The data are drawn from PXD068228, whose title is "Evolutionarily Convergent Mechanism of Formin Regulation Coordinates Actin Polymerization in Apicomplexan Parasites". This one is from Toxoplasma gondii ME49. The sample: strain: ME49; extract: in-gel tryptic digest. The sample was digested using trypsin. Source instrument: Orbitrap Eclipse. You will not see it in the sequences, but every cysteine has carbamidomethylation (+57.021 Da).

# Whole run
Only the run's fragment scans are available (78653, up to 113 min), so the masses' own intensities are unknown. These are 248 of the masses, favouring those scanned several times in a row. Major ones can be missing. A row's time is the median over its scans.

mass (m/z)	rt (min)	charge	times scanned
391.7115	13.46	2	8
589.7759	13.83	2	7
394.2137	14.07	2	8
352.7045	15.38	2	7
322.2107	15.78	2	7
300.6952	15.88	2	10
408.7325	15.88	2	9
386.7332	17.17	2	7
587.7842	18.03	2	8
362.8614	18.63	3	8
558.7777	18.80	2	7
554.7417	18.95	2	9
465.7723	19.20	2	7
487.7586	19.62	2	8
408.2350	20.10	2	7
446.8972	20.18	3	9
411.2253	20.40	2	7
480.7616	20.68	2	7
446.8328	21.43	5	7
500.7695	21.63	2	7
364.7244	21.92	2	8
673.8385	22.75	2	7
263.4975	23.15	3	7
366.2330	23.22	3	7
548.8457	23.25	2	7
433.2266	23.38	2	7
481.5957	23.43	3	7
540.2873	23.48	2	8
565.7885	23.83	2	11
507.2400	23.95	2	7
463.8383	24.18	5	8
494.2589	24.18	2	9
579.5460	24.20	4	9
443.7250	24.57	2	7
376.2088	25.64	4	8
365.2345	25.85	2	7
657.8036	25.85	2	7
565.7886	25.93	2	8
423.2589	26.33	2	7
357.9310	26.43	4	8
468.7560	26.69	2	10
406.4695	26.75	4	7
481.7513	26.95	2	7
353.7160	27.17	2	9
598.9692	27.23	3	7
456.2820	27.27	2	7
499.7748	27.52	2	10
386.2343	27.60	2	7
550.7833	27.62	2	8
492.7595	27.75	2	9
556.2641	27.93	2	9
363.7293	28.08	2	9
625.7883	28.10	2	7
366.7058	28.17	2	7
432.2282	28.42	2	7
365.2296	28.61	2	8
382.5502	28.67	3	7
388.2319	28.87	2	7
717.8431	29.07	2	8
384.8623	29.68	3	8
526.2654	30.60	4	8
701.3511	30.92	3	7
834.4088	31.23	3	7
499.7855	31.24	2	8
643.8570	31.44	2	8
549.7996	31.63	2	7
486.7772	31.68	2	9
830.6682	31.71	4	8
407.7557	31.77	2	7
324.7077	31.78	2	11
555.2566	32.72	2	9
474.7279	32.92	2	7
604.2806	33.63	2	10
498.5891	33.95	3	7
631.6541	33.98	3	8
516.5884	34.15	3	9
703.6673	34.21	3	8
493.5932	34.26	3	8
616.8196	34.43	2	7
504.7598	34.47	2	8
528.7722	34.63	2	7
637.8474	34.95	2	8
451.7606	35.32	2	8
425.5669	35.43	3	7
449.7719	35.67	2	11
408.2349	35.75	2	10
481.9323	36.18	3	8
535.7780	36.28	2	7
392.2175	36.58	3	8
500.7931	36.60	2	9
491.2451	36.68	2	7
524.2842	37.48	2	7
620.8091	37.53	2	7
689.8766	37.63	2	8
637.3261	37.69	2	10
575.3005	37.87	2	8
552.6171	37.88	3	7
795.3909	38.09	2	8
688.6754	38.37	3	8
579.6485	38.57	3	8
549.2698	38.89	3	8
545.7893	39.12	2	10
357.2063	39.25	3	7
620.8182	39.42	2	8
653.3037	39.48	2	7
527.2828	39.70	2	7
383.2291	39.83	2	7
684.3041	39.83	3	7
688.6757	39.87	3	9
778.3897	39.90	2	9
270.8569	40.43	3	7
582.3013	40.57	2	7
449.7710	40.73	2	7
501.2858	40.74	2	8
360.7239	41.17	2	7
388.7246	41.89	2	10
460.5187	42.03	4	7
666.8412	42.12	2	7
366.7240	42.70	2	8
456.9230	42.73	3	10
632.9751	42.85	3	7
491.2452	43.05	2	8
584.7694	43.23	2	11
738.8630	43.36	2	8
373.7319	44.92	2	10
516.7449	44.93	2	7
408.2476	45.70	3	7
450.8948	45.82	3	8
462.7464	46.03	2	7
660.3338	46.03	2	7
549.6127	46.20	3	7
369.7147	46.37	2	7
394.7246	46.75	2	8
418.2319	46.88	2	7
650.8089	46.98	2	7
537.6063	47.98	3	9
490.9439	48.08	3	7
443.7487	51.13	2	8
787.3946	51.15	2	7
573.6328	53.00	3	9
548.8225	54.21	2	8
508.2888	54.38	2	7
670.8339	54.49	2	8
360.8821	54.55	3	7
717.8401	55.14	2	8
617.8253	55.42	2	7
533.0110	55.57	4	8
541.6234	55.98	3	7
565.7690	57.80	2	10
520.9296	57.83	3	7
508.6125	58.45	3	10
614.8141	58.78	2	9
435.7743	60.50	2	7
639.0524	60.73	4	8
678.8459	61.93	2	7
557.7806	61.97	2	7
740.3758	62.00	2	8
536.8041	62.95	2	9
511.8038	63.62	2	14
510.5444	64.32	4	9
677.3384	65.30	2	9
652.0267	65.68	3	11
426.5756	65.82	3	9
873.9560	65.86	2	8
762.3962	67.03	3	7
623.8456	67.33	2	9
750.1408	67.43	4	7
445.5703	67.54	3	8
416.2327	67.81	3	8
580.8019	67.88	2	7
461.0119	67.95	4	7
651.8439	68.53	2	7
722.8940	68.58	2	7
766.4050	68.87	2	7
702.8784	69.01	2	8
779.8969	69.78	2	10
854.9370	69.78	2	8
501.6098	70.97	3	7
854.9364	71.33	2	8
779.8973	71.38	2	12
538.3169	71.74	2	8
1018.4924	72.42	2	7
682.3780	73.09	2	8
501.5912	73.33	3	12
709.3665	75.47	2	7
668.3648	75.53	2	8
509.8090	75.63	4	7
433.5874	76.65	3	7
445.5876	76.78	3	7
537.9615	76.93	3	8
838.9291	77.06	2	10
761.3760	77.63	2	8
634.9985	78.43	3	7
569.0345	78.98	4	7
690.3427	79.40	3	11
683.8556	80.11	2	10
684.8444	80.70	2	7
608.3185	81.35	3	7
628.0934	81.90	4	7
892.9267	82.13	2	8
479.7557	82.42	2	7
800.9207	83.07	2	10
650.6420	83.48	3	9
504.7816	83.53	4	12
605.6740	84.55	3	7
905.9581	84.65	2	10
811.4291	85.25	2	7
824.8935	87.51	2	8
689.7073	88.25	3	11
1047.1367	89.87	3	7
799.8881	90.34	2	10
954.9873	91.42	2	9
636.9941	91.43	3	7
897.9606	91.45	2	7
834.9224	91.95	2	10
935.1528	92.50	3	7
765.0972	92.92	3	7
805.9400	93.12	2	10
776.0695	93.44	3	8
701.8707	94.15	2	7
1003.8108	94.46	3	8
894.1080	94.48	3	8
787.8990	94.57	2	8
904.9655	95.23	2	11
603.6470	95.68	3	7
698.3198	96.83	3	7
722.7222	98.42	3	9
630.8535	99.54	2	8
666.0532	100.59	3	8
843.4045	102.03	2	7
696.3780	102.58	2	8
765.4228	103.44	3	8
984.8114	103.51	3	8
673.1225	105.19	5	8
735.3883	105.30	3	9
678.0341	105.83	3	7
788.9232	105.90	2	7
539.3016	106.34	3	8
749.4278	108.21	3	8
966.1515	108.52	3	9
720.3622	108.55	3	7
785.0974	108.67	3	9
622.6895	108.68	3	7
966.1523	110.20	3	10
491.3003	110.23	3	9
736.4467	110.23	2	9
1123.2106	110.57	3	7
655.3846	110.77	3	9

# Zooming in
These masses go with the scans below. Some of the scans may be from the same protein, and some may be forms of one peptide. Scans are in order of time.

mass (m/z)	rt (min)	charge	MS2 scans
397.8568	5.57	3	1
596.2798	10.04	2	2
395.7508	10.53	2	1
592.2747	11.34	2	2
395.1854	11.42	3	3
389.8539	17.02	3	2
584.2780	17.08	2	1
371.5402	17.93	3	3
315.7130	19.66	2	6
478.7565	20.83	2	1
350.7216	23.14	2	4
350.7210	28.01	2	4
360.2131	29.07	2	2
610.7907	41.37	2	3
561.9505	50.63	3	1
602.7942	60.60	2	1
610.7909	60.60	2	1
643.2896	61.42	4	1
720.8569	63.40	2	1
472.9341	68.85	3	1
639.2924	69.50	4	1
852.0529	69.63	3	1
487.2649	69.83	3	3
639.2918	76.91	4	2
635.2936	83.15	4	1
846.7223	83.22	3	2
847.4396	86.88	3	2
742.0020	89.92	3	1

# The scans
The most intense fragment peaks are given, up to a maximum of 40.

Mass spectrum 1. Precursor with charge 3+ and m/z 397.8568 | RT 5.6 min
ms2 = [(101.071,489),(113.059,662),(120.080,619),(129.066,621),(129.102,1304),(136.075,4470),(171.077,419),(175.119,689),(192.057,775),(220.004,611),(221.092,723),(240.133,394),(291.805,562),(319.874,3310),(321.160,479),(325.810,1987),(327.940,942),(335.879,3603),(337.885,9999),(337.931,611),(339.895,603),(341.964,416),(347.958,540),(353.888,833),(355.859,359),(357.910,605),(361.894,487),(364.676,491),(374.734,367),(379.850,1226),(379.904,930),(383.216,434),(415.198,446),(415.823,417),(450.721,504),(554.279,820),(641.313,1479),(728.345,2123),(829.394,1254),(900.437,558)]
Rank 1: YGAATSSGNHAR (confidence 0.99)
Identified fragments: Imm-Y (136.075), y1+ (175.119), b2+ (221.092), y6++ (321.160), y7++ (364.676), y3+ (383.216), y8++ (415.198), y9++ (450.721), y5+ (554.279), y6+ (641.313), y7+ (728.345), y8+ (829.394), y9+ (900.437)

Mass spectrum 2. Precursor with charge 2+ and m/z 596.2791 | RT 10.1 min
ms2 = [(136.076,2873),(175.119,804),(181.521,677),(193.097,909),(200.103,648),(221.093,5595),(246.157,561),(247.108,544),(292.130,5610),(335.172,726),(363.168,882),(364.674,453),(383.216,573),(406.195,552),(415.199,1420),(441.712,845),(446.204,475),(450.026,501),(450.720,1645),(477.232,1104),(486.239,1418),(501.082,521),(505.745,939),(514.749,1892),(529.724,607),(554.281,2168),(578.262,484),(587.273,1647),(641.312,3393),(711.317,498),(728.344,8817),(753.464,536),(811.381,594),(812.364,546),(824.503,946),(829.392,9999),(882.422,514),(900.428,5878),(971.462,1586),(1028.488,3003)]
Same neutral mass as scan 1, in a different charge state, but 5 min later. The peaks in common include that scan's y5+, y6+, y7+, y7++, y8+, y8++, y9+ and y9++.
Rank 1: YGAATSSGNHAR (confidence 0.99)
Identified fragments: Imm-Y (136.076), y1+ (175.119), a2+ (193.097), int. GAA (200.103), b2+ (221.093), y2+ (246.157), b3+ (292.130), a4+ (335.172), b4+ (363.168), y7++ (364.674), y3+ (383.216), y8-H2O++ (406.195), y8++ (415.199), y9-H2O++ (441.712), b5-H2O+ (446.204), y9++ (450.720), y10-H2O++ (477.232), y10++ (486.239), y11-H2O++ (505.745), y11++ (514.749), y5+ (554.281), prec-H2O++ (587.273), y6+ (641.312), y7-NH3+ (711.317), y7+ (728.344), y8-H2O+ (811.381), y8-NH3+ (812.364), y8+ (829.392), y9-H2O+ (882.422), y9+ (900.428), y10+ (971.462), y11+ (1028.488)

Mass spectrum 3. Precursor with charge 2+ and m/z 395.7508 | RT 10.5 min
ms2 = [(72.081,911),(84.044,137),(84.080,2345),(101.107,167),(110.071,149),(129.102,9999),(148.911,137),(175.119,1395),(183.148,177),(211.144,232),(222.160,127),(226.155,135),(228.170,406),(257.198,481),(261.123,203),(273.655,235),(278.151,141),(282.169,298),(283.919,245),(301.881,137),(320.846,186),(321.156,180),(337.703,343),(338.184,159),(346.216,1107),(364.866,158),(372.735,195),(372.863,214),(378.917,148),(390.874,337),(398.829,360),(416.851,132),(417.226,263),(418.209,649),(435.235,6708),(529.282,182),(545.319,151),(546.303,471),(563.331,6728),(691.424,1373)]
Rank 1: KVFAIGR (confidence 0.75)
Identified fragments: Imm-V (72.081), Imm-K-NH3 (84.080), a1+ (101.107), y1+ (175.119), b2-NH3+ (211.144), b2+ (228.170), y5-NH3++ (273.655), y5++ (282.169), y5-NH3+ (546.303), y5+ (563.331)

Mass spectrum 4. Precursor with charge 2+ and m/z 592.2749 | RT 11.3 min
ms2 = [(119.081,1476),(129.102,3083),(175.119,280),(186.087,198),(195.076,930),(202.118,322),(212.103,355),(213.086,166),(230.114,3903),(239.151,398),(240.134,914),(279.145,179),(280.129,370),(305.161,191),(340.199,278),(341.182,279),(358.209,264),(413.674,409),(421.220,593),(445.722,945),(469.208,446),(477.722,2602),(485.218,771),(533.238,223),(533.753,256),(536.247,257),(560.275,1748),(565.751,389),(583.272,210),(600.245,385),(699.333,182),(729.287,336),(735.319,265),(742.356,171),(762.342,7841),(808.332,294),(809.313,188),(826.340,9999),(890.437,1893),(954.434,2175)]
Rank 1: TQKPEDYM(ox)R (confidence 0.99)
Identified fragments: y1+ (175.119), a2+ (202.118), b2-H2O+ (212.103), b2-NH3+ (213.086), b2+ (230.114), b3-H2O+ (340.199), b3-NH3+ (341.182), b3+ (358.209), y6++ (413.674), y3-CH4SO+ (421.220), y7-CH4SO++ (445.722), y7-NH3++ (469.208), y7++ (477.722), y3+ (485.218), y8-NH3++ (533.238), y4-CH4SO+ (536.247), prec-CH4SO++ (560.275), prec-H2O++ (583.272), y4+ (600.245), b6+ (699.333), y5+ (729.287), y6-CH4SO+ (762.342), y6-H2O+ (808.332), y6-NH3+ (809.313), y6+ (826.340), y7-CH4SO+ (890.437), y7+ (954.434)

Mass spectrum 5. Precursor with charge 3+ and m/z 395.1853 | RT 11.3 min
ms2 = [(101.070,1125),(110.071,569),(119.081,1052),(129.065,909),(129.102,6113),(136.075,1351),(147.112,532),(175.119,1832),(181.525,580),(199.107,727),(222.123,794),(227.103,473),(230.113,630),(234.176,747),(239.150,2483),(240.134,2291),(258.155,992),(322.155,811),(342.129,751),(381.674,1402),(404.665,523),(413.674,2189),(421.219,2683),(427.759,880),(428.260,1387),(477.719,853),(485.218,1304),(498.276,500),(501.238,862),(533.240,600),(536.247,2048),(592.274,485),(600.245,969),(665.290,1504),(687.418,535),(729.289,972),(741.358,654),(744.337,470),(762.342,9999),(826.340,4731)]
The same neutral mass as scan 4, in a different charge state and at about the same time. Recurring here: that scan's b2+, y1+, y3+, y4+, y5+, y6+, y6++ and y7++.
Rank 1: TQKPEDYM(ox)R (confidence 0.99)
Identified fragments: Imm-Q (101.070), Imm-Y (136.075), y1+ (175.119), b2+ (230.113), y2-CH4SO+ (258.155), y2+ (322.155), int. PED (342.129), y6-CH4SO++ (381.674), y6-H2O++ (404.665), y6++ (413.674), y3-CH4SO+ (421.219), y7++ (477.719), y3+ (485.218), y8-NH3++ (533.240), y4-CH4SO+ (536.247), prec++ (592.274), y4+ (600.245), y5-CH4SO+ (665.290), y5+ (729.289), y6-CH4SO+ (762.342), y6+ (826.340)

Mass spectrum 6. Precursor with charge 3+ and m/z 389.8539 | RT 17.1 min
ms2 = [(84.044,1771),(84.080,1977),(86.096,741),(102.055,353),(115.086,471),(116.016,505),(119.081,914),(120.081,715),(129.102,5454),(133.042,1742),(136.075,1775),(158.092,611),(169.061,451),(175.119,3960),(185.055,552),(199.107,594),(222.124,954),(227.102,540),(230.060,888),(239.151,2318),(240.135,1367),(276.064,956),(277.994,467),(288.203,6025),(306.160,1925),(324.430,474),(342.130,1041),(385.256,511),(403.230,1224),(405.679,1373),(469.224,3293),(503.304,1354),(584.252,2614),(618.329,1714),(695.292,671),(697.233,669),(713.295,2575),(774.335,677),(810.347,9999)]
Relative to scan 5, the neutral mass is about 15.99 Da lighter. Recurring here: scan 5's y1+. Shifted by that mass: scan 5's y2+ to 306.160, y3+ to 469.224, y4+ to 584.252, y5+ to 713.295, y6+ to 810.347.
Rank 1: TQKPEDYMR (confidence 0.99)
Identified fragments: Imm-E-H2O (84.044), Imm-K-NH3 (84.080), Imm-E (102.055), Imm-Y (136.075), y1-NH3+ (158.092), y1+ (175.119), int. PE-CO (199.107), int. PE (227.102), y2+ (306.160), int. PED (342.130), y6++ (405.679), y3+ (469.224), y4+ (584.252), y5+ (713.295), y6+ (810.347)

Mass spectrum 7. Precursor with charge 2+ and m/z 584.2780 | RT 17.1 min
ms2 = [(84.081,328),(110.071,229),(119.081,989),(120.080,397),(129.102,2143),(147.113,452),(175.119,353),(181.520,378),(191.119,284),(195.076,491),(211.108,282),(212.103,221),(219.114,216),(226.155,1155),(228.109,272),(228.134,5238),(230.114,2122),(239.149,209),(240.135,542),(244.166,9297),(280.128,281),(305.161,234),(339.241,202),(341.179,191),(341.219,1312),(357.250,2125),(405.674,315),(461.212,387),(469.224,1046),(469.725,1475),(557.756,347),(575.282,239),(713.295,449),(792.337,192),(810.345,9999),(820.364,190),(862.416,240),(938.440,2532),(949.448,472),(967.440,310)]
Same neutral mass as scan 6, in a different charge state and at about the same time. The peaks in common include that scan's y1+, y3+, y5+, y6+ and y6++.
Rank 1: TQKPEDYMR (confidence 0.99)
Identified fragments: Imm-K-NH3 (84.081), y1+ (175.119), b2-H2O+ (212.103), int. KP (226.155), b4++ (228.134), b2+ (230.114), b3-NH3+ (341.179), y6++ (405.674), y7-NH3++ (461.212), y3+ (469.224), y7++ (469.725), y5+ (713.295), y6-H2O+ (792.337), y6+ (810.345), y7+ (938.440)

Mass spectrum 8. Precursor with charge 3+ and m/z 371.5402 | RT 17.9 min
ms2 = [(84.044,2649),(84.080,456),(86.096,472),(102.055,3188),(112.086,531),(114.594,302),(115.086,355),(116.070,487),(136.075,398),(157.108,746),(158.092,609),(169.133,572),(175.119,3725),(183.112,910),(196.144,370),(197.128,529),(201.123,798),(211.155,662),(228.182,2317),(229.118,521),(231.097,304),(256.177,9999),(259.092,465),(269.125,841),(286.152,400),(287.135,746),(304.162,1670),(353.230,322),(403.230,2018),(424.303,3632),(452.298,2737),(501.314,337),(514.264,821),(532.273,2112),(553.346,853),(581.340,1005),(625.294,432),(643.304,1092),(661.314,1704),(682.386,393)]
Rank 1: RVPVEEVER (confidence 0.99)
Identified fragments: Imm-E-H2O (84.044), Imm-E (102.055), Imm-R-NH3 (112.086), y1-H2O+ (157.108), y1-NH3+ (158.092), int. VP-CO (169.133), y1+ (175.119), int. VP (197.128), int. VE-CO (201.123), a2+ (228.182), int. VE (229.118), int. EE-CO (231.097), b2+ (256.177), int. EE (259.092), y2-H2O+ (286.152), y2-NH3+ (287.135), y2+ (304.162), b3+ (353.230), y3+ (403.230), a4+ (424.303), b4+ (452.298), y4-H2O+ (514.264), y4+ (532.273), a5+ (553.346), b5+ (581.340), y5-H2O+ (643.304), y5+ (661.314)

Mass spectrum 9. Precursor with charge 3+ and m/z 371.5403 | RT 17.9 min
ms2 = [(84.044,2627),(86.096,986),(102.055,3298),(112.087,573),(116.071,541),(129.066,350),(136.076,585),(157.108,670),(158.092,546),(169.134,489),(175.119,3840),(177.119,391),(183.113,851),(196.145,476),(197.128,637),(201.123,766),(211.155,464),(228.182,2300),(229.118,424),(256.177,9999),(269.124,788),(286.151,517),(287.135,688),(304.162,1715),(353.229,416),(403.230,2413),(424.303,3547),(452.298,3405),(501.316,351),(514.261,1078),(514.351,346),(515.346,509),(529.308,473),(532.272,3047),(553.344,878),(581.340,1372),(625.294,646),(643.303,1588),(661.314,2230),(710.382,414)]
The same precursor as scan 8 and at about the same time. The peaks in common include scan 8's b3+, b4+, b5+, y1+, y2+, y3+, y4+ and y5+.
Rank 1: RVPVEEVER (confidence 0.99)
Identified fragments: Imm-E-H2O (84.044), Imm-E (102.055), Imm-R-NH3 (112.087), y1-H2O+ (157.108), y1-NH3+ (158.092), int. VP-CO (169.134), y1+ (175.119), b3++ (177.119), int. VP (197.128), int. VE-CO (201.123), a2+ (228.182), int. VE (229.118), b2+ (256.177), y2-H2O+ (286.151), y2-NH3+ (287.135), y2+ (304.162), b3+ (353.229), y3+ (403.230), a4+ (424.303), b4+ (452.298), y4-H2O+ (514.261), y4+ (532.272), a5+ (553.344), b5+ (581.340), y5-H2O+ (643.303), y5+ (661.314), b6+ (710.382)

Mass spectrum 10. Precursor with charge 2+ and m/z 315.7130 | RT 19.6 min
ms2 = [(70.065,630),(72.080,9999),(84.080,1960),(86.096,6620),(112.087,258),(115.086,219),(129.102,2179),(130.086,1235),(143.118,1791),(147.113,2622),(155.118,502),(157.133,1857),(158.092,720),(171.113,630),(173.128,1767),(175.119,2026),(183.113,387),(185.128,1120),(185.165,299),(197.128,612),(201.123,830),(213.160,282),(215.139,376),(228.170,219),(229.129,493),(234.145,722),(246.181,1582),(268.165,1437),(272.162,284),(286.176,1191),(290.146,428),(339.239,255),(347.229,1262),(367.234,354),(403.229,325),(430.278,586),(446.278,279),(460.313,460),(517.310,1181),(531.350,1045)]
Rank 1: no peptide assigned

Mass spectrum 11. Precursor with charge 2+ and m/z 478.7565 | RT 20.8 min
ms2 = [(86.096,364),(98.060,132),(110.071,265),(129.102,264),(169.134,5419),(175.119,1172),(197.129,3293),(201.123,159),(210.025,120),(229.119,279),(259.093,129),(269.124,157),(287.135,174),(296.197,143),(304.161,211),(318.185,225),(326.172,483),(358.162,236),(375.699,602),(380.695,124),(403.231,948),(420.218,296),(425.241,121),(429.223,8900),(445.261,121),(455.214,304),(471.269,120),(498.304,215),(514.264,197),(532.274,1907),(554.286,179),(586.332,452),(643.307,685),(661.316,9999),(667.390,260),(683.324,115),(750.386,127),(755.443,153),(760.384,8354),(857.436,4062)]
Compared with scan 8, the neutral mass is about 156.10 Da lighter. Recurring here: that scan's y1+, y2+, y3+, y4+ and y5+. Moved by the same mass: scan 8's b3+ to 197.129 (b2+ here), b4+ to 296.197 (b3+ here), b5+ to 425.241 (b4+ here).
Rank 1: VPVEEVER (confidence 0.99)
Identified fragments: a2+ (169.134), y1+ (175.119), b2+ (197.129), int. VE-CO (201.123), int. VE (229.119), int. EE (259.093), y2-NH3+ (287.135), b3+ (296.197), y2+ (304.161), int. PVE (326.172), int. VEE (358.162), y6++ (380.695), y3+ (403.231), y7-H2O++ (420.218), b4+ (425.241), y7++ (429.223), int. PVEE (455.214), y4-H2O+ (514.264), y4+ (532.274), b5+ (554.286), y5-H2O+ (643.307), y5+ (661.316), int. PVEEVE (683.324), y6+ (760.384), y7+ (857.436)

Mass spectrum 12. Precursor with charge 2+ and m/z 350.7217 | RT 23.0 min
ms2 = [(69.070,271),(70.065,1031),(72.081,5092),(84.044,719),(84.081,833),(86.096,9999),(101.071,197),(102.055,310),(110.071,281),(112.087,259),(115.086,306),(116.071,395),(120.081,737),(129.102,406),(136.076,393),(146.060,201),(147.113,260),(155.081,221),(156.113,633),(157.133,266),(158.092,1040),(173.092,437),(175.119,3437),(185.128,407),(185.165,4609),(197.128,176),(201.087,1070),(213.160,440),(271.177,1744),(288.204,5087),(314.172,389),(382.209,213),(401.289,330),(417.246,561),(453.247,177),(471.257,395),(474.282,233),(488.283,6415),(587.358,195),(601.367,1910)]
Rank 1: VLGNIGK (confidence 0.75)
Identified fragments: Imm-V (72.081), Imm-K-NH3 (84.081), Imm-L/I (86.096), y1-H2O+ (129.102), y1+ (147.113), a2+ (185.165), b2+ (213.160), y5-NH3+ (471.257), y5+ (488.283), y6+ (601.367)

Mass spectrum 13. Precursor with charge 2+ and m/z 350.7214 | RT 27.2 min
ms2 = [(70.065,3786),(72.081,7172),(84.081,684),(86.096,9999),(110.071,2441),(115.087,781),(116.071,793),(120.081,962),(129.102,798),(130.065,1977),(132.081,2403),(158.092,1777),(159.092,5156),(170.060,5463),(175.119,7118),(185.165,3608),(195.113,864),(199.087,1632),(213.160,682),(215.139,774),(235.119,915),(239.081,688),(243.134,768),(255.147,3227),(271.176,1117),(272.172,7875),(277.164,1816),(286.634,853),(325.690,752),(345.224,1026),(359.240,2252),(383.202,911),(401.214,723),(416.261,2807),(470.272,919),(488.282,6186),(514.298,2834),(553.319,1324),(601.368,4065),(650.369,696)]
Rank 1: VLGNIGK (confidence 0.75)
Identified fragments: Imm-V (72.081), Imm-K-NH3 (84.081), Imm-L/I (86.096), y1-H2O+ (129.102), a2+ (185.165), b2+ (213.160), y5+ (488.282), y6+ (601.368)
Further peaks fit a co-eluting peptide: NWVPHAAVR (3+, m/z 350.53): y1+ (175.119), y3+ (345.224), y4+ (416.261), y5+ (553.319), y6+ (650.369)

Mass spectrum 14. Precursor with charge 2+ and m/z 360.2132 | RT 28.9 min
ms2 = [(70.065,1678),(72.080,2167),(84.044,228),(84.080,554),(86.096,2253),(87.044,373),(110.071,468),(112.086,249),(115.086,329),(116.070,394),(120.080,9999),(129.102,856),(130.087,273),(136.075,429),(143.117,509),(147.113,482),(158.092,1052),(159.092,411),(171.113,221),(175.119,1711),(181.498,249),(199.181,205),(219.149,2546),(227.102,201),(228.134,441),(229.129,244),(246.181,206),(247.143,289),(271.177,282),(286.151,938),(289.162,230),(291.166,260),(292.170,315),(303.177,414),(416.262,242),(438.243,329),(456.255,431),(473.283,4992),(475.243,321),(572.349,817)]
Rank 1: FVGIGAR (confidence 0.85)
Identified fragments: Imm-V (72.080), Imm-L/I (86.096), Imm-R-NH3 (112.086), Imm-F (120.080), int. GI-CO (143.117), y1-NH3+ (158.092), int. GI (171.113), y1+ (175.119), a2+ (219.149), int. GIG (228.134), b2+ (247.143), b3-H2O+ (286.151), y3+ (303.177), y4+ (416.262), b5-H2O+ (456.255), y5+ (473.283), y6+ (572.349)

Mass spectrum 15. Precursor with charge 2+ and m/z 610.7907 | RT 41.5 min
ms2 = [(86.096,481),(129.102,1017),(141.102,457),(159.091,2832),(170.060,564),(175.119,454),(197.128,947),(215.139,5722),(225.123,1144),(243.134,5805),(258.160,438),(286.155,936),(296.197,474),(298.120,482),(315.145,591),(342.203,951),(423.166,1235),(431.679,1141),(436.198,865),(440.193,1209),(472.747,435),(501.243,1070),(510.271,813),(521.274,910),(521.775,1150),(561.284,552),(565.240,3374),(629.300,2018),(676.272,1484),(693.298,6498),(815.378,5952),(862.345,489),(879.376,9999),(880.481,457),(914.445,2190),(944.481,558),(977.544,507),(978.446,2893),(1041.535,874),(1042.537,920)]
Rank 1: ELVWQEM(ox)NR (confidence 0.99)
Identified fragments: Imm-L/I (86.096), Imm-W (159.091), y1+ (175.119), a2+ (215.139), b2-H2O+ (225.123), b2+ (243.134), int. VW-CO (258.160), int. VW (286.155), int. WQ (315.145), b3+ (342.203), y6-NH3++ (431.679), y3+ (436.198), y6++ (440.193), y4-CH4SO+ (501.243), b4-H2O+ (510.271), y4+ (565.240), y5-CH4SO+ (629.300), y5-NH3+ (676.272), y5+ (693.298), y6-CH4SO+ (815.378), y6-NH3+ (862.345), y6+ (879.376), y7-CH4SO+ (914.445), y7+ (978.446)

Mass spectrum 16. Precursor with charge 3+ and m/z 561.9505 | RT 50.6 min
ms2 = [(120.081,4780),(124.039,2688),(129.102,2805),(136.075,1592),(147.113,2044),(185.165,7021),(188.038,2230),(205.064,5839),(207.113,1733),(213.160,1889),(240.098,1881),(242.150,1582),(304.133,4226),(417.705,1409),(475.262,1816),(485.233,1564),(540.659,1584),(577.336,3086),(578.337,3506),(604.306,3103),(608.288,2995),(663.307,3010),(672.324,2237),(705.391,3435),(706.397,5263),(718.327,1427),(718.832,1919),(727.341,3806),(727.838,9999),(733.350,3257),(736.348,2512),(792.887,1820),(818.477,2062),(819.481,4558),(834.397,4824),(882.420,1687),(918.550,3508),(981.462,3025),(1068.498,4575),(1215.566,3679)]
Rank 1: VLQQFSFTEEGRDK (confidence 0.99)
Identified fragments: Imm-F (120.081), y1-H2O+ (129.102), y1+ (147.113), a2+ (185.165), b2+ (213.160), int. LQ (242.150), y7++ (417.705), y4+ (475.262), y5+ (604.306), y10++ (608.288), y11-H2O++ (663.307), y11++ (672.324), y12-H2O++ (727.341), y12-NH3++ (727.838), y6+ (733.350), y12++ (736.348), y13++ (792.887), y7+ (834.397), y8+ (981.462), y9+ (1068.498), y10+ (1215.566)
Further peaks fit a co-eluting peptide: GM(ox)VLGAPGYLK (2+, m/z 561.31): b2+ (205.064), b3+ (304.133), y5+ (577.336), y7+ (705.391), y8+ (818.477)

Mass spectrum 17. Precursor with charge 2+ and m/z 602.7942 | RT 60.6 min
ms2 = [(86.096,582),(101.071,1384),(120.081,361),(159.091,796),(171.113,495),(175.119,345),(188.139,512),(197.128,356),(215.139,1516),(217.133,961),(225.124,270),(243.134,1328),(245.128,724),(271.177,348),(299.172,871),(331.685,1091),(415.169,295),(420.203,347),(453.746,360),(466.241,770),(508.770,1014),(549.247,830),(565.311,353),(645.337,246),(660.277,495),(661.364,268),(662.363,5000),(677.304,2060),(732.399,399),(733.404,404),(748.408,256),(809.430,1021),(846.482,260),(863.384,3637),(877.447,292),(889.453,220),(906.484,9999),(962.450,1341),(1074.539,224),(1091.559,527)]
Relative to scan 15, the neutral mass is about 15.99 Da lighter. The peaks in common include scan 15's b2+ and y1+. Moved by the same mass: scan 15's y3+ to 420.203, y4+ to 549.247, y5+ to 677.304, y6+ to 863.384, y7+ to 962.450.
Rank 1: ELVWQEMNR (confidence 0.99)
Identified fragments: Imm-L/I (86.096), Imm-Q (101.071), Imm-W (159.091), y1+ (175.119), a2+ (215.139), b2-H2O+ (225.124), b2+ (243.134), y3+ (420.203), y4+ (549.247), y5-NH3+ (660.277), y5+ (677.304), y6+ (863.384), y7+ (962.450)
Further peaks fit a co-eluting peptide: LGQPFPVYAGR (2+, m/z 602.83): b2+ (171.113), b3+ (299.172), y4+ (466.241), y5+ (565.311), y6+ (662.363), y7+ (809.430), y8+ (906.484), y10+ (1091.559)

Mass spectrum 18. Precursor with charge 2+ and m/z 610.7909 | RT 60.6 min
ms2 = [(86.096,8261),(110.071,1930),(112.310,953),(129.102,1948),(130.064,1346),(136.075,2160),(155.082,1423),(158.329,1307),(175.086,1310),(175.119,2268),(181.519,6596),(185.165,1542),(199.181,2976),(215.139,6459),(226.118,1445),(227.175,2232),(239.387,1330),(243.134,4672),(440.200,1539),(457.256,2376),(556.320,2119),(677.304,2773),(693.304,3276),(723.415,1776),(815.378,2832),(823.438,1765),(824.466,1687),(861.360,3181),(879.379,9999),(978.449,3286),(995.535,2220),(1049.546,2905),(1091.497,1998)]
Same precursor as scan 15, but 19 min later. Shared peaks include scan 15's b2+, y1+, y5+, y6+, y6++ and y7+.
Rank 1: ELVWQEM(ox)NR (confidence 0.99)
Identified fragments: Imm-L/I (86.096), y1+ (175.119), a2+ (215.139), b2+ (243.134), y6++ (440.200), y5+ (693.304), y6-CH4SO+ (815.378), y6-H2O+ (861.360), y6+ (879.379), y7+ (978.449)

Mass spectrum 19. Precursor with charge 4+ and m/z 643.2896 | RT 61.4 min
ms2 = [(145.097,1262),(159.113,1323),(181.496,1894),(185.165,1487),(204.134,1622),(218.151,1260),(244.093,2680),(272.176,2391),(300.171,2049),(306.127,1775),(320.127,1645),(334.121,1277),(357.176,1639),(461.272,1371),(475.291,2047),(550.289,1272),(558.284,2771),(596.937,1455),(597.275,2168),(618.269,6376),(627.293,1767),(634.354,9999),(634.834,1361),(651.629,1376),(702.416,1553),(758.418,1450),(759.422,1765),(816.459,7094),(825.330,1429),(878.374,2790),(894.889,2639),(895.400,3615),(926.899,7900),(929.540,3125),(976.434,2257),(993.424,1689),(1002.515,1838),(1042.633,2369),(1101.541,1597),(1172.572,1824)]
Rank 1: TAM(ox)WLVPDM(ox)YHSLCQEDKEGK (confidence 0.90)
Identified fragments: a2+ (145.097), y2+ (204.134), b3+ (320.127), y4+ (461.272), y5-H2O+ (558.284), y10++ (597.275), y15+++ (618.269), prec-CH4SO++++ (627.293), y14++ (878.374), y15++ (926.899), y16++ (976.434), y8+ (993.424)
Further peaks fit a co-eluting peptide: QDLINNLGTVAK (2+, m/z 643.36): y2+ (218.151), b2+ (244.093), b3+ (357.176), y5+ (475.291), y7+ (702.416), y8+ (816.459), y9+ (929.540), y10+ (1042.633)

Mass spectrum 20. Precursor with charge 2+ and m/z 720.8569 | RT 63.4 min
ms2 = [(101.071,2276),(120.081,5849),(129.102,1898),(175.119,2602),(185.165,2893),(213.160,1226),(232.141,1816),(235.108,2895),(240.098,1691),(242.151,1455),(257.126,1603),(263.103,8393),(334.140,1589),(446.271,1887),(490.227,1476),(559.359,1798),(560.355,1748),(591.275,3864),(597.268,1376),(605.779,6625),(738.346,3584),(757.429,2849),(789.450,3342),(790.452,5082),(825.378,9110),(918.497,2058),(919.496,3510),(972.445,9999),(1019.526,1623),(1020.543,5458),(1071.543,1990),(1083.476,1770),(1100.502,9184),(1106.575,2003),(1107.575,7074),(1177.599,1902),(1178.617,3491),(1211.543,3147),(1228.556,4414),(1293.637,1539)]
Relative to scan 16, the neutral mass is about 243.13 Da lighter. The peaks in common include that scan's b2+. Shifted by that mass: scan 16's y6+ to 490.227 (y4+ here), y7+ to 591.275 (y5+ here), y8+ to 738.346 (y6+ here), y9+ to 825.378 (y7+ here), y10+ to 972.445 (y8+ here).
Rank 1: VLQQFSFTEEGR (confidence 0.99)
Identified fragments: Imm-Q (101.071), Imm-F (120.081), y1+ (175.119), a2+ (185.165), b2+ (213.160), y2+ (232.141), int. FS (235.108), int. LQ (242.151), int. QQ (257.126), y4+ (490.227), y5+ (591.275), y10-H2O++ (605.779), y6+ (738.346), y7+ (825.378), y8+ (972.445), y9-NH3+ (1083.476), y9+ (1100.502), y10-NH3+ (1211.543), y10+ (1228.556)

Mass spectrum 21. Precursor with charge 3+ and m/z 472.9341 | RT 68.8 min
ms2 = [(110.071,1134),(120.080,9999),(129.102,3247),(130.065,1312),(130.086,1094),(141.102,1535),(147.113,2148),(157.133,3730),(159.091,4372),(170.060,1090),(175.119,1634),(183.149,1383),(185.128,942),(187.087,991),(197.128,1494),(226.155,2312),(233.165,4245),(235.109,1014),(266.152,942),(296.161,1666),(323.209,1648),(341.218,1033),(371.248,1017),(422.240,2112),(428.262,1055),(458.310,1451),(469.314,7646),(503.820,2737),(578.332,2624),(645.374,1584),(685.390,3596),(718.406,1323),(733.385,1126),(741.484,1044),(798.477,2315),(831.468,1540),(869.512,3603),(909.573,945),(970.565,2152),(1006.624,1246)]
Rank 1: FLWTALSEPPKK (confidence 0.99)
Identified fragments: Imm-F (120.080), y1-H2O+ (129.102), y1-NH3+ (130.086), y1+ (147.113), int. AL-CO (157.133), Imm-W (159.091), int. AL (185.128), int. PK (226.155), a2+ (233.165), int. PPK (323.209), y4+ (469.314), y6+ (685.390), y7+ (798.477), y8+ (869.512), y9+ (970.565)

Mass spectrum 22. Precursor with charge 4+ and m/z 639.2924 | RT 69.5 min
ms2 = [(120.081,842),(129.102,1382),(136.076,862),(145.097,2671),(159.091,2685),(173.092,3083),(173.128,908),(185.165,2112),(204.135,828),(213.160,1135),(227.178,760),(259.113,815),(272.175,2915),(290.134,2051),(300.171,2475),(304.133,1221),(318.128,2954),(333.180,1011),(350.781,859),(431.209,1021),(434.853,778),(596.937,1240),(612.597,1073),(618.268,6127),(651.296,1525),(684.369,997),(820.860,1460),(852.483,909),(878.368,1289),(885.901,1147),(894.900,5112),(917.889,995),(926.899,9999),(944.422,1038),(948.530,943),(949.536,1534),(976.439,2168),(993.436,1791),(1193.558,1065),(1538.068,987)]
Against scan 19, the neutral mass is about 15.99 Da lighter. Recurring here: scan 19's y2+, y8+, y14++, y15++, y15+++ and y16++. Shifted by that mass: that scan's b3+ to 304.133.
Rank 1: TAMWLVPDM(ox)YHSLCQEDKEGK (confidence 0.99)
Identified fragments: y1-H2O+ (129.102), Imm-Y (136.076), a2+ (145.097), Imm-W (159.091), b2+ (173.092), int. LV-CO (185.165), y2+ (204.135), int. LV (213.160), int. WL-CO (272.175), int. MW-CO (290.134), int. WL (300.171), b3+ (304.133), int. MW (318.128), y3+ (333.180), y15+++ (618.268), y16+++ (651.296), y13++ (820.860), y14++ (878.368), y15-CH4SO++ (894.900), y15-H2O++ (917.889), y15++ (926.899), y16++ (976.439), y8+ (993.436), y10+ (1193.558)

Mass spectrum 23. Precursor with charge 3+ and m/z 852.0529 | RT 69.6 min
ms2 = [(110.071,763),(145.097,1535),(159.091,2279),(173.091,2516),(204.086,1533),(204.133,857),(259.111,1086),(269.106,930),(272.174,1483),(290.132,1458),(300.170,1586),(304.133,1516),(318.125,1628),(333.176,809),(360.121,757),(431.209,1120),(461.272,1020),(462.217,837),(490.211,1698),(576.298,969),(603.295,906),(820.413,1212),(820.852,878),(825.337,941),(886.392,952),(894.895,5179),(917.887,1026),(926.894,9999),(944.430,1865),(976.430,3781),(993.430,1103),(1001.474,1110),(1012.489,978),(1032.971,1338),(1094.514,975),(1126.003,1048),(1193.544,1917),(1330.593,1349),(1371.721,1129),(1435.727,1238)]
Same neutral mass as scan 22, at another charge and at about the same time. Recurring here: scan 22's b3+, y2+, y3+, y8+, y10+, y13++, y15++ and y16++.
Rank 1: TAMWLVPDM(ox)YHSLCQEDKEGK (confidence 0.99)
Identified fragments: Imm-H (110.071), a2+ (145.097), Imm-W (159.091), b2+ (173.091), y2+ (204.133), int. WL-CO (272.174), int. MW-CO (290.132), int. WL (300.170), b3+ (304.133), int. MW (318.125), y3+ (333.176), int. PDM(ox) (360.121), int. MWL (431.209), y4+ (461.272), a4+ (462.217), b4+ (490.211), y5+ (576.298), b5+ (603.295), y13++ (820.852), y15-CH4SO++ (894.895), y15-H2O++ (917.887), y15++ (926.894), y16-CH4SO++ (944.430), y16++ (976.430), y8+ (993.430), y17++ (1032.971), y18++ (1126.003), y10+ (1193.544), y11+ (1330.593)

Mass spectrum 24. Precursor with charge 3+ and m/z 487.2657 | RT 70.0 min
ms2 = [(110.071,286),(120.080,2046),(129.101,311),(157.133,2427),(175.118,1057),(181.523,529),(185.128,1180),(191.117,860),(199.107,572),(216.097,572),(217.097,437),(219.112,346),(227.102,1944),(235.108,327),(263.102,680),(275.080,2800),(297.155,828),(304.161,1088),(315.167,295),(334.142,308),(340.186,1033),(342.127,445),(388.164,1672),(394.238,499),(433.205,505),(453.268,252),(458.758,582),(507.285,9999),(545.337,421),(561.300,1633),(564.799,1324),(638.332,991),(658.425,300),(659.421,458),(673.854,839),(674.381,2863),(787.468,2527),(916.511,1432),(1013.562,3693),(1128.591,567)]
Rank 1: LAFDPELLKEER (confidence 0.99)
Identified fragments: Imm-F (120.080), a2+ (157.133), y1+ (175.118), b2+ (185.128), int. AF-CO (191.117), int. PE-CO (199.107), int. AF (219.112), int. PE (227.102), int. FD-CO (235.108), int. FD (263.102), y2+ (304.161), int. AFD (334.142), int. PEL (340.186), int. DPE (342.127), y6++ (394.238), y3+ (433.205), int. PELL (453.268), y7++ (458.758), y8++ (507.285), y4+ (561.300), y9++ (564.799), y10++ (638.332), y11++ (673.854), y5+ (674.381), y6+ (787.468), y7+ (916.511), y8+ (1013.562), y9+ (1128.591)

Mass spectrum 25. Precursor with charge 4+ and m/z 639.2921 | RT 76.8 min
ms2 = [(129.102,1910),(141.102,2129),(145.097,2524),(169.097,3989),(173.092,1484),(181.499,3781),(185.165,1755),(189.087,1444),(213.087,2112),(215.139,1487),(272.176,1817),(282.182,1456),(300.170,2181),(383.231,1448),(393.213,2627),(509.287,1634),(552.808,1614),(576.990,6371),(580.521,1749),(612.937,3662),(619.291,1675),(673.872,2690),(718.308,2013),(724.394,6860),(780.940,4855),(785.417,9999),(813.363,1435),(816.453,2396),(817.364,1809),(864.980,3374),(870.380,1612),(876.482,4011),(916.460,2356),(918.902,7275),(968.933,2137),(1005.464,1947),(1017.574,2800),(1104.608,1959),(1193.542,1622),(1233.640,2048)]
Compared with scan 19, the neutral mass is about 15.99 Da lighter. Moved by the same mass, divided by the ion's charge: that scan's y14++ to 870.380, y15++ to 918.902, y15+++ to 612.937.
Rank 1: TAM(ox)WLVPDMYHSLCQEDKEGK (confidence 0.90)
Identified fragments: y1-H2O+ (129.102), a2+ (145.097), b2+ (173.092), y15+++ (612.937), b5+ (619.291), y14++ (870.380), y15++ (918.902), y10+ (1193.542)

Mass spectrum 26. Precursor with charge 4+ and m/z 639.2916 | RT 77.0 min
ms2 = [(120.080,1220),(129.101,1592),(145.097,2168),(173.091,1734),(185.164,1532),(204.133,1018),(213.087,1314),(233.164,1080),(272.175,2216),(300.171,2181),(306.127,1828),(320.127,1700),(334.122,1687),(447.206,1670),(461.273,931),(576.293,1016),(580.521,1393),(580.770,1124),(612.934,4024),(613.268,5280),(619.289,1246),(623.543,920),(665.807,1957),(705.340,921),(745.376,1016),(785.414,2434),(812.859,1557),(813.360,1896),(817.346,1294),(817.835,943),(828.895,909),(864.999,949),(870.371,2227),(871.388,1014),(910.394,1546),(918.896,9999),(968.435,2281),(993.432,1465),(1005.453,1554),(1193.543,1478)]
The same neutral mass as scan 23, at another charge, but 7 min later. A modification may sit on another residue here, which would move the fragments between the two sites. The peaks in common include that scan's b2+, y2+, y4+, y5+, y8+ and y10+.
Rank 1: TAM(ox)WLVPDMYHSLCQEDKEGK (confidence 0.99)
Identified fragments: y1-H2O+ (129.101), a2+ (145.097), b2+ (173.091), y2+ (204.133), int. PD (213.087), int. WL-CO (272.175), int. WL (300.171), int. M(ox)W-CO (306.127), b3+ (320.127), int. M(ox)W (334.122), int. M(ox)WL (447.206), y4+ (461.273), y5+ (576.293), y15+++ (612.934), y15+++ iso1 (613.268), b5+ (619.289), y11++ (665.807), y6+ (705.340), y13++ (812.859), y13++ iso1 (813.360), y14++ (870.371), y15++ (918.896), y16++ (968.435), y8+ (993.432), y10+ (1193.543)

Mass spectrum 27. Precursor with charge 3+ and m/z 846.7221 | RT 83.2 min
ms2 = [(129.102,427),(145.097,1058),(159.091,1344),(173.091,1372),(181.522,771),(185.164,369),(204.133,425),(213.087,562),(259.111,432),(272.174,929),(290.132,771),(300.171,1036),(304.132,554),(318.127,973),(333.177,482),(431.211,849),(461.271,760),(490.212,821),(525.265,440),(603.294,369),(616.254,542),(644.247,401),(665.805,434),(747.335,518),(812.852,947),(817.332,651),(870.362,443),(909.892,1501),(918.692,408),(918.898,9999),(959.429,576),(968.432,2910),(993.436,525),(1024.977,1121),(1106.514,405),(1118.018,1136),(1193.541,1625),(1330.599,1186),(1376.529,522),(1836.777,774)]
Compared with scan 23, the neutral mass is about 15.99 Da lighter. Recurring here: that scan's b4+, b5+, y2+, y3+, y4+, y8+, y10+ and y11+. Moved by the same mass, divided by the ion's charge: scan 23's y13++ to 812.852, y15++ to 918.898, y16++ to 968.432, y17++ to 1024.977, y18++ to 1118.018.
Rank 1: TAMWLVPDMYHSLCQEDKEGK (confidence 0.99)
Identified fragments: y1-H2O+ (129.102), a2+ (145.097), Imm-W (159.091), b2+ (173.091), y2+ (204.133), int. PD (213.087), int. WL-CO (272.174), int. MW-CO (290.132), int. WL (300.171), b3+ (304.132), int. MW (318.127), y3+ (333.177), int. MWL (431.211), y4+ (461.271), b4+ (490.212), b5+ (603.294), int. PDMYH (644.247), y11++ (665.805), y12++ (747.335), y13++ (812.852), y14++ (870.362), y15-H2O++ (909.892), y15++ (918.898), y16-H2O++ (959.429), y16++ (968.432), y8+ (993.436), y17++ (1024.977), y9+ (1106.514), y18++ (1118.018), y10+ (1193.541), y11+ (1330.599), y15+ (1836.777)

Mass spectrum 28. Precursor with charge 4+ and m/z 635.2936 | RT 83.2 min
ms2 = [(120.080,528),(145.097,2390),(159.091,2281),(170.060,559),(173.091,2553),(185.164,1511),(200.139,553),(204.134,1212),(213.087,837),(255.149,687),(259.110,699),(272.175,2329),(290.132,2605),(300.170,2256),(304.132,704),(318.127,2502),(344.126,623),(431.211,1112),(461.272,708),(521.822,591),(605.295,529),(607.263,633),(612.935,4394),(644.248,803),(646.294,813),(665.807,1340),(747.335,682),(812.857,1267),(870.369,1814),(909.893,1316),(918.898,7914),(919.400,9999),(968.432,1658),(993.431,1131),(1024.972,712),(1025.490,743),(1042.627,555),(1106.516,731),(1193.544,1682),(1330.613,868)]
The same neutral mass as scan 27, in a different charge state and at about the same time. The peaks in common include scan 27's y11+, y11++, y12++, y13++, y14++, y15++, y16++ and y17++.
Rank 1: TAMWLVPDMYHSLCQEDKEGK (confidence 0.99)
Identified fragments: a2+ (145.097), Imm-W (159.091), b2+ (173.091), y2+ (204.134), int. PD (213.087), int. WL-CO (272.175), int. MW-CO (290.132), int. WL (300.170), b3+ (304.132), int. MW (318.127), int. PDM (344.126), int. MWL (431.211), y4+ (461.272), y15+++ (612.935), int. PDMYH (644.248), y11++ (665.807), y12++ (747.335), y13++ (812.857), y14++ (870.369), y15-H2O++ (909.893), y15++ (918.898), y15++ iso1 (919.400), y16++ (968.432), y8+ (993.431), y17++ (1024.972), y9+ (1106.516), y10+ (1193.544), y11+ (1330.613)

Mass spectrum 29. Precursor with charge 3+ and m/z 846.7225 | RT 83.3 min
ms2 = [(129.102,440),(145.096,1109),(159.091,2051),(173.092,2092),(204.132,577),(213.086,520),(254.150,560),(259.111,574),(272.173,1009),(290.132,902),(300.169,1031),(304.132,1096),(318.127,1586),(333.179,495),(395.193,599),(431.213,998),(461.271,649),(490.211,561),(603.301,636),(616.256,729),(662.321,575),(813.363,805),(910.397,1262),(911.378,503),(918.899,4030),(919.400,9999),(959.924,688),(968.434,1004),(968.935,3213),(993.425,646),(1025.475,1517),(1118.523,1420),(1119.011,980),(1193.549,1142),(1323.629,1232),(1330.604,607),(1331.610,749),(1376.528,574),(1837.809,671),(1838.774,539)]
The same neutral mass as scan 28, in a different charge state and at about the same time. The peaks in common include scan 28's b3+, y2+, y4+, y8+, y10+, y11+, y15++ and y16++.
Rank 1: TAMWLVPDMYHSLCQEDKEGK (confidence 0.99)
Identified fragments: y1-H2O+ (129.102), a2+ (145.096), Imm-W (159.091), b2+ (173.092), y2+ (204.132), b3+ (304.132), y3+ (333.179), int. MWL (431.213), y4+ (461.271), b4+ (490.211), b5+ (603.301), y15-NH3++ (910.397), y15++ (918.899), y16-NH3++ (959.924), y16++ (968.434), y8+ (993.425), y10+ (1193.549), y11+ (1330.604), y11+ iso1 (1331.610)

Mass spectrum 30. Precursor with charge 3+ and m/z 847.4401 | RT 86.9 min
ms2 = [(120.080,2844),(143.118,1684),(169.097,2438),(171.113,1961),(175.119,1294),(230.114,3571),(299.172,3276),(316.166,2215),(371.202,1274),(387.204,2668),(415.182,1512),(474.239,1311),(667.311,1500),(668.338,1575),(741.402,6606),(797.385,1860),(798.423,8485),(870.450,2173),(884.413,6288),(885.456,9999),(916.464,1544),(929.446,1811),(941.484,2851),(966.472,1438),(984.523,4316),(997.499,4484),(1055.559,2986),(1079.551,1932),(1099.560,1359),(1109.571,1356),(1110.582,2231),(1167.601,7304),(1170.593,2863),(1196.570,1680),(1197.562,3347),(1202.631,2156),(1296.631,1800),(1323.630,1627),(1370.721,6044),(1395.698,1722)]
Rank 1: TQPAAGAAFGGVAAPAFAVSGPGLNANR (confidence 0.90)
Identified fragments: Imm-F (120.080), int. VA-CO (143.118), int. PA (169.097), int. VA (171.113), y1+ (175.119), b2+ (230.114), a3+ (299.172), int. PAF (316.166), y7++ (371.202), int. APAF (387.204), y4+ (474.239), b8+ (668.338), y7+ (741.402), y8+ (798.423), y9+ (885.456), b11+ (929.446), y10+ (984.523), y11+ (1055.559), b13+ (1099.560), b14+ (1170.593), y12+ (1202.631), y14+ (1370.721)

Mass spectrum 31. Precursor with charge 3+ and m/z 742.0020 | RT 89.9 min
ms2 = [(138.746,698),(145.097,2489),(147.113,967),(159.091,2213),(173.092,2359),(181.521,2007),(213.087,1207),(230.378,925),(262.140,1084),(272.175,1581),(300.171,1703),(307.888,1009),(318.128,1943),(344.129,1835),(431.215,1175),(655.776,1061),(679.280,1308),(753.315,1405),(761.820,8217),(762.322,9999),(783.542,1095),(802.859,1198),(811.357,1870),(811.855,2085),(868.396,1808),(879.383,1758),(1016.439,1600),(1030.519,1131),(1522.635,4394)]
Against scan 27, this peptide measures about 314.16 Da lighter. The peaks in common include that scan's b2+. Shifted by that mass, divided by the ion's charge: scan 27's y4+ to 147.113 (y1+ here), y8+ to 679.280 (y5+ here), y10+ to 879.383 (y7+ here), y11+ to 1016.439 (y8+ here), y13++ to 655.776 (y10++ here).
Rank 1: TAMWLVPDMYHSLCQEDK (confidence 0.99)
Identified fragments: a2+ (145.097), y1+ (147.113), Imm-W (159.091), b2+ (173.092), int. PD (213.087), y2+ (262.140), int. WL-CO (272.175), int. WL (300.171), int. MW (318.128), int. PDM (344.129), int. MWL (431.215), y10++ (655.776), y5+ (679.280), y12-NH3++ (753.315), y12++ (761.820), y12++ iso1 (762.322), y13++ (811.357), y13++ iso1 (811.855), y7+ (879.383), y8+ (1016.439), y12+ (1522.635)

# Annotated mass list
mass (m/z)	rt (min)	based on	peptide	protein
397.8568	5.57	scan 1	YGAATSSGNHAR	Serine aminopeptidase S33 domain-containing protein (S8F5C0)
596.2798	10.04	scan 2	YGAATSSGNHAR	Serine aminopeptidase S33 domain-containing protein (S8F5C0)
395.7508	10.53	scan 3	KVFAIGR (uncertain)	-
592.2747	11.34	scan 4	TQKPEDYM(ox)R	Serine aminopeptidase S33 domain-containing protein (S8F5C0)
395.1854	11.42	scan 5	TQKPEDYM(ox)R	Serine aminopeptidase S33 domain-containing protein (S8F5C0)
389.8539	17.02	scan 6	TQKPEDYMR	Serine aminopeptidase S33 domain-containing protein (S8F5C0)
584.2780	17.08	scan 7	TQKPEDYMR	Serine aminopeptidase S33 domain-containing protein (S8F5C0)
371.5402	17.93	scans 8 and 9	RVPVEEVER	Serine aminopeptidase S33 domain-containing protein (S8F5C0)
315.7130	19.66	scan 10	unknown	-
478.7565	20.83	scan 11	VPVEEVER	Serine aminopeptidase S33 domain-containing protein (S8F5C0)
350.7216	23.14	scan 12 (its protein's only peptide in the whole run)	VLGNIGK (uncertain)	Uncharacterized protein (A0A125YTR6), if the peptide is right (rests on one peptide)
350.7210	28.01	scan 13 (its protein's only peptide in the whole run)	VLGNIGK (uncertain)	Uncharacterized protein (A0A125YTR6), if the peptide is right (rests on one peptide)
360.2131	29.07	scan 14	FVGIGAR	ENTH domain-containing protein (S8EZH1)
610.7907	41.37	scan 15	ELVWQEM(ox)NR	Serine aminopeptidase S33 domain-containing protein (S8F5C0)
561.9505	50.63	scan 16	VLQQFSFTEEGRDK	ENTH domain-containing protein (S8EZH1)
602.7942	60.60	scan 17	ELVWQEMNR	Serine aminopeptidase S33 domain-containing protein (S8F5C0)
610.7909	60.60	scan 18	ELVWQEM(ox)NR	Serine aminopeptidase S33 domain-containing protein (S8F5C0)
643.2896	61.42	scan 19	TAM(ox)WLVPDM(ox)YHSLCQEDKEGK	Serine aminopeptidase S33 domain-containing protein (S8F5C0)
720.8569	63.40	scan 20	VLQQFSFTEEGR	ENTH domain-containing protein (S8EZH1)
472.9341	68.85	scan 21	FLWTALSEPPKK	ENTH domain-containing protein (S8EZH1)
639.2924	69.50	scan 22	TAMWLVPDM(ox)YHSLCQEDKEGK	Serine aminopeptidase S33 domain-containing protein (S8F5C0)
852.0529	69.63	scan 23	TAMWLVPDM(ox)YHSLCQEDKEGK	Serine aminopeptidase S33 domain-containing protein (S8F5C0)
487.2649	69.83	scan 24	LAFDPELLKEER	ENTH domain-containing protein (S8EZH1)
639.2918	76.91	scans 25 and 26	TAM(ox)WLVPDMYHSLCQEDKEGK	Serine aminopeptidase S33 domain-containing protein (S8F5C0)
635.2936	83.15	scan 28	TAMWLVPDMYHSLCQEDKEGK	Serine aminopeptidase S33 domain-containing protein (S8F5C0)
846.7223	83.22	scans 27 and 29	TAMWLVPDMYHSLCQEDKEGK	Serine aminopeptidase S33 domain-containing protein (S8F5C0)
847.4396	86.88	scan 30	TQPAAGAAFGGVAAPAFAVSGPGLNANR	ENTH domain-containing protein (S8EZH1)
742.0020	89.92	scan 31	TAMWLVPDMYHSLCQEDK	Serine aminopeptidase S33 domain-containing protein (S8F5C0)

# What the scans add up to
- Scans 1, 2, 4, 5, 6, 7, 8, 9, 11, 15, 17, 18, 19, 22, 23, 25, 26, 27, 28, 29 and 31: 7 peptides of Serine aminopeptidase S33 domain-containing protein (TGME49_286580, S8F5C0). These scans cover residues 861-869, 872-880, 885-917 and 938-946 of its 955 residues.
- Scans 14, 16, 20, 21, 24 and 30: 6 peptides of ENTH domain-containing protein (TGME49_214180, S8EZH1). These scans cover residues 81-92, 127-140, 154-165, 175-181 and 491-518 of its 634 residues.